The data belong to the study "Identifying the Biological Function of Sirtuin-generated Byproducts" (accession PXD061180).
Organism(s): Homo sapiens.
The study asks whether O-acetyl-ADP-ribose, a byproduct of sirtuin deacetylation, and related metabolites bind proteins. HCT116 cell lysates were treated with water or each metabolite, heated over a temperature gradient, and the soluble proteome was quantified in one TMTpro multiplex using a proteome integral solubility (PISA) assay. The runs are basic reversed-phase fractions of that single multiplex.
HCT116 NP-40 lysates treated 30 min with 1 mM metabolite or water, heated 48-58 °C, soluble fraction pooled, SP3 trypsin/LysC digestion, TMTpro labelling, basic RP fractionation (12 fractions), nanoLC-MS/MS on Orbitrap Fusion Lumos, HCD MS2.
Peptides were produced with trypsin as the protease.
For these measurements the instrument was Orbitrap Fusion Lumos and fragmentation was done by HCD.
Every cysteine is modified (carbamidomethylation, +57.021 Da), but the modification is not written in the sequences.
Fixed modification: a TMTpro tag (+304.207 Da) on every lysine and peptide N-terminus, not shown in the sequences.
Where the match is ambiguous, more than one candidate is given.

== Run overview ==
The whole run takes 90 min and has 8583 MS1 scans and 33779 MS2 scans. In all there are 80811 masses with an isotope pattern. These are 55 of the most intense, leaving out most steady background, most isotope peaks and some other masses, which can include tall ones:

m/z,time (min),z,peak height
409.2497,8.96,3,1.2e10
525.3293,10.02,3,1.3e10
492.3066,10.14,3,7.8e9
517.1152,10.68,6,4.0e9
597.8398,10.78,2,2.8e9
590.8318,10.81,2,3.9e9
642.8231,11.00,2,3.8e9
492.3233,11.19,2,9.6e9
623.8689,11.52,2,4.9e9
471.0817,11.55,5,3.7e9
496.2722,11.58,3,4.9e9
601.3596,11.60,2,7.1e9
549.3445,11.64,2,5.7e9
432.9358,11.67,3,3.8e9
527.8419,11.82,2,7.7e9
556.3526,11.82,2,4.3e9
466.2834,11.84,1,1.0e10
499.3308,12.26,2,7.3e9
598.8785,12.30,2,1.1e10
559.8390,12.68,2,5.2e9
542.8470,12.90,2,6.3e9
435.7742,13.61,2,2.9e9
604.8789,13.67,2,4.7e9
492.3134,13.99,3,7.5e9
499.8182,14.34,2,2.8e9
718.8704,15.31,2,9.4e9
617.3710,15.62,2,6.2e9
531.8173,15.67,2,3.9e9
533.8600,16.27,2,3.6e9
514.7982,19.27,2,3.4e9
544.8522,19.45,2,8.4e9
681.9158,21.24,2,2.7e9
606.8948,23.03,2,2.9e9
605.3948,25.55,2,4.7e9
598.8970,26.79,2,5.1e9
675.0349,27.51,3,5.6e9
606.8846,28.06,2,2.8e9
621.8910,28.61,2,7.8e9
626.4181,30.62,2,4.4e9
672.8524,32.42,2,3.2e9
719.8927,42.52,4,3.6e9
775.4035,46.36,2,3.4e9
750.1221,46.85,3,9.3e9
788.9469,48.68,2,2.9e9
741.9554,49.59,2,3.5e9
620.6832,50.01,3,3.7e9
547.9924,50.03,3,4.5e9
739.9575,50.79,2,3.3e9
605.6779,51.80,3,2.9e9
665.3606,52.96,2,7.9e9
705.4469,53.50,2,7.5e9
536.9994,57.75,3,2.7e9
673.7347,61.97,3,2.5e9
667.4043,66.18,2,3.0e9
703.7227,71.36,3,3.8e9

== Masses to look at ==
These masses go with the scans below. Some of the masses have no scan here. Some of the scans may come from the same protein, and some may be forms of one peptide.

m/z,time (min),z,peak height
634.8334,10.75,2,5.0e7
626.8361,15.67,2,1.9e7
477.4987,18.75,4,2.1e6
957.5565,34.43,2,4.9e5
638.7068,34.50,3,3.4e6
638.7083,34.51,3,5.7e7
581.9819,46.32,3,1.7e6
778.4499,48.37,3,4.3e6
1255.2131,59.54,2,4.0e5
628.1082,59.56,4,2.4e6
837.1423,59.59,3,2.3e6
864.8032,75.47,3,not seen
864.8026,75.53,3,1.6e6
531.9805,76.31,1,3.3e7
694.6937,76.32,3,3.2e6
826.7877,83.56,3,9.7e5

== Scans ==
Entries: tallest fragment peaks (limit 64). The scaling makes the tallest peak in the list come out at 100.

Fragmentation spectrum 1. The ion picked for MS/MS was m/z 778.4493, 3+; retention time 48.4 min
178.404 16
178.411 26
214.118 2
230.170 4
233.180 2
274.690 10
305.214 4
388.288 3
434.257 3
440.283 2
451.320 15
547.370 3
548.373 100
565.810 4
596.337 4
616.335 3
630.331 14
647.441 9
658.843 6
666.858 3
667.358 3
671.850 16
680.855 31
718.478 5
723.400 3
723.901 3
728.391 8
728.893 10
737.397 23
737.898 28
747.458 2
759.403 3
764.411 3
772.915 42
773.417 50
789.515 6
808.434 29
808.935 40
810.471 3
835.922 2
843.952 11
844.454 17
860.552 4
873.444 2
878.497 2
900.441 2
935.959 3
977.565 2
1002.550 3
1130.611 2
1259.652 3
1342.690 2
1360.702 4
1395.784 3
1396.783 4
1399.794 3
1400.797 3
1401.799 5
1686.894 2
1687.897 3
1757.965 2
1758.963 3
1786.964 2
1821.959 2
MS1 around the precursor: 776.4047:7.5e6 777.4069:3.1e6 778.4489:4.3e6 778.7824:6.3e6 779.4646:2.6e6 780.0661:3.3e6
Rank 1: RPEESVQETLAAAVPK [99%]
Protein: Huntingtin (HTT, P42858)
Annotation:
  214.118 int. AAA
  274.690 y2 2+
  305.214 tag ion
  451.320 y1
  548.373 y2
  565.810 b7 2+
  630.331 b8 2+
  647.441 y3
  671.850 b9-H2O 2+
  680.855 b9 2+
  718.478 y4
  728.391 b10-H2O 2+
  728.893 b10-H2O 2+ isotope
  737.397 b10 2+
  737.898 b10 2+ isotope
  772.915 b11 2+
  773.417 b11 2+ isotope
  789.515 y5
  808.434 b12 2+
  808.935 b12 2+ isotope
  843.952 b13 2+
  844.454 b13 2+ isotope
  860.552 y6
  1002.550 b6
  1130.611 b7
  1259.652 b8
  1342.690 b9-H2O
  1360.702 b9
  1686.894 b13
  1687.897 b13 isotope
  1757.965 y14-H2O
  1758.963 y14-H2O isotope

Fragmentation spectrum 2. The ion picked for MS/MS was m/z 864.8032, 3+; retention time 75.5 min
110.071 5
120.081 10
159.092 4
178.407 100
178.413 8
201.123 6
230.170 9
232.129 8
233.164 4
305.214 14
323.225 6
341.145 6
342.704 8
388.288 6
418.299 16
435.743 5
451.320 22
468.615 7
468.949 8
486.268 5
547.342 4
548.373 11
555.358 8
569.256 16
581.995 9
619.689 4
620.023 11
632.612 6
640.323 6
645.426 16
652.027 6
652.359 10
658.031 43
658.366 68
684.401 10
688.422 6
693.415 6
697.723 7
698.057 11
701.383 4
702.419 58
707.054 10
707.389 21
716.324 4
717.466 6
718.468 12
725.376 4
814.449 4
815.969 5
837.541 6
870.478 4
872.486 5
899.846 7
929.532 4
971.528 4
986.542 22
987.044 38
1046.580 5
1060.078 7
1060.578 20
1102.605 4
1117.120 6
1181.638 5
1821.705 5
Rank 1: LHEWTKPENLDFIEVN [99%]
Protein: Leukocyte elastase inhibitor (SERPINB1, P30740)
Annotation:
  110.071 Imm-H
  120.081 Imm-F
  159.092 Imm-W
  232.129 y2
  305.214 tag ion
  341.145 int. PEN
  342.704 b3 2+
  418.299 b1
  435.743 b4 2+
  486.268 b5 2+
  555.358 b2
  569.256 int. PENLD
  684.401 b3
  693.415 b6-H2O 2+
  702.419 b6 2+
  716.324 int. PENLDF
  870.478 b4
  872.486 b9 2+
  971.528 b5
  986.542 b11 2+
  987.044 b11 2+ isotope
  1060.078 b12 2+

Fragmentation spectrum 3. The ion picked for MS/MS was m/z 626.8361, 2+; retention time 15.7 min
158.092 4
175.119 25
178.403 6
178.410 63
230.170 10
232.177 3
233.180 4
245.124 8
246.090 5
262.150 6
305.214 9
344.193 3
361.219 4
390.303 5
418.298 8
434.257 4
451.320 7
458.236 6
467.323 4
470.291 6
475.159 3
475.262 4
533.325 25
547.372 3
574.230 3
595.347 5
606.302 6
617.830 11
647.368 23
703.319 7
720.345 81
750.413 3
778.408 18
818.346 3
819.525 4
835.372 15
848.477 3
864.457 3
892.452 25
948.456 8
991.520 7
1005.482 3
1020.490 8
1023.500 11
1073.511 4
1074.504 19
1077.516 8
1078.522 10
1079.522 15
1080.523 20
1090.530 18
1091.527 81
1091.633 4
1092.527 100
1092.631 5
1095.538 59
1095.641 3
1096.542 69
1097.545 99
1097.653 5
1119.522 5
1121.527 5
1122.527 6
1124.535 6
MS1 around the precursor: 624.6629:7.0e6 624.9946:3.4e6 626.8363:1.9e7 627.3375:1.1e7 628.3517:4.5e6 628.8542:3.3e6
Rank 1: LDNMNVSR [99%]
Protein: E3 ubiquitin-protein ligase HUWE1 (HUWE1, Q7Z6Z7)
Annotation:
  158.092 y1-NH3
  175.119 y1
  245.124 y2-NH3
  262.150 y2
  305.214 tag ion
  344.193 y3-NH3
  361.219 y3
  390.303 a1
  418.298 b1
  458.236 y4-NH3
  475.159 int. DNMN
  475.262 y4
  533.325 b2
  606.302 y5
  617.830 precursor-H2O 2+
  647.368 b3
  703.319 y6-NH3
  720.345 y6
  750.413 a4
  778.408 b4
  818.346 y7-NH3
  835.372 y7
  864.457 a5
  892.452 b5
  991.520 b6

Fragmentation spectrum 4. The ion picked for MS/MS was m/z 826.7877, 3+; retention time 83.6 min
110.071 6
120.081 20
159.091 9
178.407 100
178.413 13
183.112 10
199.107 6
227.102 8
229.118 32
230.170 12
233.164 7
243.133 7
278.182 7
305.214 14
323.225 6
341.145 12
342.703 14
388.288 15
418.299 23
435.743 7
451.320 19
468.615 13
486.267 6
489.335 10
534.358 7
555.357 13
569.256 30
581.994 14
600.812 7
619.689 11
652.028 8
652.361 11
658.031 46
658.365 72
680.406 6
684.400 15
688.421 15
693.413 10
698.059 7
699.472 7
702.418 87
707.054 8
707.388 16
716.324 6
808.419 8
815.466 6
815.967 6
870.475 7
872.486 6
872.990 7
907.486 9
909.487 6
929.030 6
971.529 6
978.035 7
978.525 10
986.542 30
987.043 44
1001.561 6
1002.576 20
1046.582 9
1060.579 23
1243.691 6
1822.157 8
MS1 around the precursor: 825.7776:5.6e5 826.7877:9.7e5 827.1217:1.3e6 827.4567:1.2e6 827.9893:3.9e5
Against scan 2, the neutral mass is about 114.05 Da lighter. Shared peaks include that scan's b3 2+, b4, b4 2+, b5, b5 2+, b6 2+, b9 2+ and b11 2+.
Rank 1: LHEWTKPENLDFIEV [99%]
Protein: Leukocyte elastase inhibitor (SERPINB1, P30740)
Annotation:
  110.071 Imm-H
  120.081 Imm-F
  159.091 Imm-W
  229.118 y2-H2O
  278.182 b2 2+
  305.214 tag ion
  341.145 int. PEN
  342.703 b3 2+
  418.299 b1
  435.743 b4 2+
  486.267 b5 2+
  555.357 b2
  569.256 int. PENLD
  684.400 b3
  693.413 b6-H2O 2+
  702.418 b6 2+
  716.324 int. PENLDF
  815.466 b8 2+
  815.967 b8 2+ isotope
  870.475 b4
  872.486 b9 2+
  872.990 b9 2+ isotope
  929.030 b10 2+
  971.529 b5
  978.035 b11-NH3 2+
  986.542 b11 2+
  987.043 b11 2+ isotope

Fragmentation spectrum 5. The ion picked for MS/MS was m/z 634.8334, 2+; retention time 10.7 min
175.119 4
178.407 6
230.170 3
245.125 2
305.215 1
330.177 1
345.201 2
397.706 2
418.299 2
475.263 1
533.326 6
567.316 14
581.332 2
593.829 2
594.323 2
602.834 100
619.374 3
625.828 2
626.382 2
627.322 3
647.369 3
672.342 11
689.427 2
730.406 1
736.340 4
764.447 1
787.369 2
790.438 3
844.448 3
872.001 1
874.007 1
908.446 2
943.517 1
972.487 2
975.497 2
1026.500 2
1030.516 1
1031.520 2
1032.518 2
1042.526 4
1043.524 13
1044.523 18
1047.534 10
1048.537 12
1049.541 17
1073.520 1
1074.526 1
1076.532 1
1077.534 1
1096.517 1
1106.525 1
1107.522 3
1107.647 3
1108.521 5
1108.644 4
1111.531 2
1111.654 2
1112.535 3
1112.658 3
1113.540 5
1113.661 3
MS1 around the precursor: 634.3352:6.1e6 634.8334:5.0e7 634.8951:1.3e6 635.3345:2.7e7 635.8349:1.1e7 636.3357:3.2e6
Compared with scan 3, this peptide measures about 15.99 Da heavier. Shared peaks include scan 3's b1, b2, b3, y1 and y4. Moved by the same mass: scan 3's b5 to 908.446, y6 to 736.340.
Rank 1: LDNM(+15.99)NVSR [90%]
Protein: E3 ubiquitin-protein ligase HUWE1 (HUWE1, Q7Z6Z7)
Annotation:
  175.119 y1
  245.125 y2-NH3
  305.215 tag ion
  418.299 b1
  475.263 y4
  533.326 b2
  602.834 precursor-CH4SO 2+
  619.374 a3
  625.828 precursor-H2O 2+
  647.369 b3
  672.342 y6-CH4SO
  730.406 b4-CH4SO
  736.340 y6
  787.369 y7-CH4SO
  844.448 b5-CH4SO
  908.446 b5
  943.517 b6-CH4SO
  1076.532 b7-H2O
  1077.534 b7-H2O isotope

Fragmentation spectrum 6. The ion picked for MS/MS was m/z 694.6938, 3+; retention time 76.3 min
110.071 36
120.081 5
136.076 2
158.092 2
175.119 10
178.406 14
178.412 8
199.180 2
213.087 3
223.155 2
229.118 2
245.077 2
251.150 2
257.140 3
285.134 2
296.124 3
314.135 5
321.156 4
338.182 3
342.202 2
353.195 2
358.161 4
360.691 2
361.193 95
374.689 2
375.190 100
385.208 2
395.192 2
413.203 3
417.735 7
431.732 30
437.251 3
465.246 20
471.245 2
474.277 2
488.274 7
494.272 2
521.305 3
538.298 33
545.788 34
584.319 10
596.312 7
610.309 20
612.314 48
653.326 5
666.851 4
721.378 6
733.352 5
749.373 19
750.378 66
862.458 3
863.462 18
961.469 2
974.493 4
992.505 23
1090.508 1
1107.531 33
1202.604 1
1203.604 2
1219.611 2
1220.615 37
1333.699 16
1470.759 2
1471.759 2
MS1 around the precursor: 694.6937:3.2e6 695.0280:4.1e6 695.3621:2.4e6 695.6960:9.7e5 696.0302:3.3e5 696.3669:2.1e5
Rank 1: CFHLLDELPDTVYR [99%]
Protein: E3 ubiquitin-protein ligase HUWE1 (HUWE1, Q7Z6Z7)
Annotation:
  110.071 Imm-H
  120.081 Imm-F
  136.076 Imm-Y
  158.092 y1-NH3
  175.119 y1
  213.087 int. PD
  223.155 int. HL-CO
  229.118 int. LD
  245.077 int. DE
  251.150 int. HL
  257.140 int. FH-CO
  285.134 int. FH
  296.124 int. PDT-H2O
  314.135 int. PDT
  321.156 y2-NH3
  338.182 y2
  342.202 int. LLD
  358.161 int. LDE
  375.190 b3 2+
  413.203 int. PDTV
  431.732 b4 2+
  437.251 y3
  465.246 b1
  471.245 int. LLDE
  488.274 b5 2+
  538.298 y4
  545.788 b6 2+
  584.319 a2
  610.309 b7 2+
  612.314 b2
  653.326 y5
  666.851 b8 2+
  721.378 a3
  733.352 y6-NH3
  749.373 b3
  750.378 y6
  862.458 b4
  863.462 y7
  974.493 y8-H2O
  992.505 y8
  1090.508 y9-NH3
  1107.531 y9
  1202.604 y10-H2O
  1203.604 y10-H2O isotope
  1219.611 b7
  1220.615 y10
  1333.699 y11
  1470.759 y12
  1471.759 y12 isotope

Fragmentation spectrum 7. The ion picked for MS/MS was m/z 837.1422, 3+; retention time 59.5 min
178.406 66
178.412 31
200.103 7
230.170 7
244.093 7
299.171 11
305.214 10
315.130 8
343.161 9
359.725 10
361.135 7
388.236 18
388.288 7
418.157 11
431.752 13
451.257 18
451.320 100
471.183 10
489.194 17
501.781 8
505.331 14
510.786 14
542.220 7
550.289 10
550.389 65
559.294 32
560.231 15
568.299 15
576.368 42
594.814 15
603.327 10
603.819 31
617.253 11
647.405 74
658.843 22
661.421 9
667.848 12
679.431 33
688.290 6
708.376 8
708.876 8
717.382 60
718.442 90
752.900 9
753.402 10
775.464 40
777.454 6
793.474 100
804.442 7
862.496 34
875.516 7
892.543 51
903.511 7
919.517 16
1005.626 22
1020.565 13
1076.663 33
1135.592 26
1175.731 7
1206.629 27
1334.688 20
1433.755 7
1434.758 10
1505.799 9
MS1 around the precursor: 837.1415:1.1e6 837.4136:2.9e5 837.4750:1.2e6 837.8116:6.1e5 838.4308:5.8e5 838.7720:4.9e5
Rank 1: SLAAAGSGTDAQVALVNEVK [99%]
Protein: E3 ubiquitin-protein ligase HUWE1 (HUWE1, Q7Z6Z7)
Annotation:
  200.103 int. AQ
  244.093 int. NE
  299.171 int. AQV
  305.214 tag ion
  315.130 int. DAQ
  343.161 int. VNE
  361.135 int. SGTD
  388.236 y4-H2O 2+
  451.320 y1
  505.331 b2
  550.389 y2
  576.368 b3
  647.405 b4
  661.421 y3-H2O
  679.431 y3
  718.442 b5
  775.464 b6
  793.474 y4
  862.496 b7
  875.516 y5-NH3
  892.543 y5
  919.517 b8
  1005.626 y6
  1020.565 b9
  1076.663 y7
  1135.592 b10
  1175.731 y8
  1206.629 b11
  1334.688 b12
  1433.755 b13
  1434.758 b13 isotope

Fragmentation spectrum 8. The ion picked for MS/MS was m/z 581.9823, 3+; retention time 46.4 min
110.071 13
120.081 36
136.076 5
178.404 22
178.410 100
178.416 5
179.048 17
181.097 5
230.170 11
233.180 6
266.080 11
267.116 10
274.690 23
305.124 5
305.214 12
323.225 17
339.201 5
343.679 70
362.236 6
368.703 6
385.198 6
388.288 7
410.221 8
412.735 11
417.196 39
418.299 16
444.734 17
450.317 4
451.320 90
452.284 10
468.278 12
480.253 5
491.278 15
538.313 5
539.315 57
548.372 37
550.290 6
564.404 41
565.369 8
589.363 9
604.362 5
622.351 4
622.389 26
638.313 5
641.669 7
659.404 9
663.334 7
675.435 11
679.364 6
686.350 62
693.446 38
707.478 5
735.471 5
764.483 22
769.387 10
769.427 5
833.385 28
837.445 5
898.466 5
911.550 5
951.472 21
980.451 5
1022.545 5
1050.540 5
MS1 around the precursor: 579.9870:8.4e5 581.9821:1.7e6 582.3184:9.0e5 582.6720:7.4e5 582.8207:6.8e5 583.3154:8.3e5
Rank 1: YAM(+15.99)M(+15.99)FAELK [99%]
Protein: E3 ubiquitin-protein ligase HUWE1 (HUWE1, Q7Z6Z7)
Annotation:
  120.081 Imm-F
  136.076 Imm-Y
  305.214 tag ion
  451.320 y1
  468.278 b1
  539.315 b2
  564.404 y2
  622.351 b3-CH4SO
  675.435 y3-H2O
  686.350 b3
  693.446 y3
  764.483 y4
  769.387 b4-CH4SO
  833.385 b4
  911.550 y5
  980.451 b5

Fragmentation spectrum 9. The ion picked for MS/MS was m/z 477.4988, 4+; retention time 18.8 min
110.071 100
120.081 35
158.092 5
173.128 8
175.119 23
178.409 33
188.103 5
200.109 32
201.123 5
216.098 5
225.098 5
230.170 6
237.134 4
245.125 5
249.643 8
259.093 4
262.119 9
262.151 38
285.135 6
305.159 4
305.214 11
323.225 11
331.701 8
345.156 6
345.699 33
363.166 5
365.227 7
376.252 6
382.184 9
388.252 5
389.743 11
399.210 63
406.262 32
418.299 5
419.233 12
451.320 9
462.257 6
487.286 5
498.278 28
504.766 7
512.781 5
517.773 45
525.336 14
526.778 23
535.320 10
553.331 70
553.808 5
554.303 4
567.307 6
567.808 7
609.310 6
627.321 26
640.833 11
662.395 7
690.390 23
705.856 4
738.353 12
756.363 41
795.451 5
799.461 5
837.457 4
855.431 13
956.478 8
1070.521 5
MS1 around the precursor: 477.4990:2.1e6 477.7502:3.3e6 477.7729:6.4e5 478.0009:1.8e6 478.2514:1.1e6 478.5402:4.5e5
Rank 1: TFHFNTVEEVHSR [99%]
Protein: Leukocyte elastase inhibitor (SERPINB1, P30740)
Annotation:
  110.071 Imm-H
  120.081 Imm-F
  158.092 y1-NH3
  173.128 int. TV-CO
  175.119 y1
  188.103 int. NT-CO
  200.109 y3 2+
  201.123 int. TV
  216.098 int. NT
  225.098 int. HS
  237.134 int. VH
  245.125 y2-NH3
  249.643 y4 2+
  259.093 int. EE
  262.119 int. FN
  262.151 y2
  285.135 int. FH
  305.159 y5-H2O 2+
  305.214 tag ion
  345.156 int. FNT-H2O
  345.699 b3 2+
  363.166 int. FNT
  382.184 y3-NH3
  399.210 y3
  406.262 b1
  419.233 b4 2+
  498.278 y4
  517.773 b6-H2O 2+
  525.336 a2
  526.778 b6 2+
  535.320 b2-H2O
  553.331 b2
  567.307 b7-H2O 2+
  567.808 b7-H2O 2+ isotope
  627.321 y5
  640.833 b8 2+
  662.395 a3
  690.390 b3
  738.353 y6-H2O
  756.363 y6
  837.457 b4
  855.431 y7
  956.478 y8
  1070.521 y9

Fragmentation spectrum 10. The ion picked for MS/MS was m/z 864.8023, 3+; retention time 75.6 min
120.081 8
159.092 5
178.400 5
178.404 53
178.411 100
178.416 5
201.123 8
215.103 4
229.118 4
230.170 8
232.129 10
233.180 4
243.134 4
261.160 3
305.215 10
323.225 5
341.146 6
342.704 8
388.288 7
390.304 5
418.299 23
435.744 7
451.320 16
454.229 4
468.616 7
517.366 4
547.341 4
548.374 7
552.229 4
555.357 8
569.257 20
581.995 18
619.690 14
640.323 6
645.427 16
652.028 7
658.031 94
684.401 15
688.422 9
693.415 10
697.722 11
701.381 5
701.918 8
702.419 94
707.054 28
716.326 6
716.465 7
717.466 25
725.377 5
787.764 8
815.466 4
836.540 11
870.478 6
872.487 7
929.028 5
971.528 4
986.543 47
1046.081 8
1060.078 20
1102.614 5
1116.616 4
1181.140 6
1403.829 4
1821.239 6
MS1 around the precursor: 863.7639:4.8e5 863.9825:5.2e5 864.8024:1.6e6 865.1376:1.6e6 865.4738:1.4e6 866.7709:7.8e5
Same precursor as scan 2 and at about the same time. Recurring here: scan 2's b4, b4 2+, b5, b6 2+, b9 2+, b11 2+, b12 2+ and y2.
Rank 1: LHEWTKPENLDFIEVN [99%]
Protein: Leukocyte elastase inhibitor (SERPINB1, P30740)
Annotation:
  120.081 Imm-F
  159.092 Imm-W
  215.103 y2-NH3
  232.129 y2
  305.215 tag ion
  341.146 int. PEN
  342.704 b3 2+
  390.304 a1
  418.299 b1
  435.744 b4 2+
  454.229 int. PENL
  555.357 b2
  569.257 int. PENLD
  684.401 b3
  693.415 b6-H2O 2+
  702.419 b6 2+
  716.326 int. PENLDF
  815.466 b8 2+
  870.478 b4
  872.487 b9 2+
  929.028 b10 2+
  971.528 b5
  986.543 b11 2+
  1060.078 b12 2+
  1116.616 b13 2+
  1181.140 b14 2+
  1403.829 b6

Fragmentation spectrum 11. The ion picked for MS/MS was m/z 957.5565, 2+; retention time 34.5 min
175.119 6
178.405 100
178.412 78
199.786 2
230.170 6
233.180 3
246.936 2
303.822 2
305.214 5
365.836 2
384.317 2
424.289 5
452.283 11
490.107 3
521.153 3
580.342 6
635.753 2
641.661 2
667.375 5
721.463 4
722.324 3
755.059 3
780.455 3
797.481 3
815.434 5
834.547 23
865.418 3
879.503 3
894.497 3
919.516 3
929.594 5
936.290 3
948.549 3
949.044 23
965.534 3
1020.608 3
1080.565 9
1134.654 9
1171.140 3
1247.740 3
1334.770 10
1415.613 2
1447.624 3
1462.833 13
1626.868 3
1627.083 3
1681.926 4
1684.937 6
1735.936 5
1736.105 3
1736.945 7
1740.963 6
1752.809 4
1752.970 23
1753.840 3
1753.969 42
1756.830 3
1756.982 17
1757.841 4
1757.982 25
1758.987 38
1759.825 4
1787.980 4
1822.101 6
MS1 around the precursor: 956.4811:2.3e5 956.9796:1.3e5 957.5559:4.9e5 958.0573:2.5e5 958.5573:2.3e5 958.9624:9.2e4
Rank 1: FQSLNADINKR [99%]
Protein: Leukocyte elastase inhibitor (SERPINB1, P30740)
Annotation:
  175.119 y1
  305.214 tag ion
  424.289 a1
  452.283 b1
  580.342 b2
  667.375 b3
  721.463 y3
  780.455 b4
  834.547 y4
  894.497 b5
  948.549 precursor-H2O 2+
  949.044 precursor-NH3 2+
  965.534 b6
  1020.608 y6
  1080.565 b7
  1134.654 y7
  1247.740 y8
  1334.770 y9
  1462.833 y10

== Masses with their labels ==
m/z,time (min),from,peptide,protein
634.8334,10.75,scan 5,LDNM(+15.99)NVSR,HUWE1
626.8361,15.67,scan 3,LDNMNVSR,HUWE1
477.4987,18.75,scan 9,TFHFNTVEEVHSR,SERPINB1
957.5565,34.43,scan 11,FQSLNADINKR,SERPINB1
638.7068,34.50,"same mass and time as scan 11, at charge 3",FQSLNADINKR,SERPINB1
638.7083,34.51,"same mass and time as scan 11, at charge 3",FQSLNADINKR,SERPINB1
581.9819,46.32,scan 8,YAM(+15.99)M(+15.99)FAELK,HUWE1
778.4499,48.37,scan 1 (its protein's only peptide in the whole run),RPEESVQETLAAAVPK,HTT (rests on one peptide)
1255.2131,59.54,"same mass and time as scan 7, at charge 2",SLAAAGSGTDAQVALVNEVK,HUWE1
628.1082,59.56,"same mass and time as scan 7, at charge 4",SLAAAGSGTDAQVALVNEVK,HUWE1
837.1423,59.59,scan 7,SLAAAGSGTDAQVALVNEVK,HUWE1
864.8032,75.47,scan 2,LHEWTKPENLDFIEVN,SERPINB1
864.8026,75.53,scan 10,LHEWTKPENLDFIEVN,SERPINB1
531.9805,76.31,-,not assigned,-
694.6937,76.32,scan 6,CFHLLDELPDTVYR,HUWE1
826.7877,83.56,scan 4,LHEWTKPENLDFIEV,SERPINB1

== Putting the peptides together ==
- Scans 2, 4, 9, 10 and 11: 4 peptides of Leukocyte elastase inhibitor (SERPINB1, P30740). These scans cover residues 57-80 and 255-270 of its 379 residues.
- Scans 3, 5, 6, 7 and 8: 4 peptides of E3 ubiquitin-protein ligase HUWE1 (HUWE1, Q7Z6Z7). These scans cover residues 1447-1460, 1791-1799, 2138-2157 and 3395-3402 of its 4374 residues.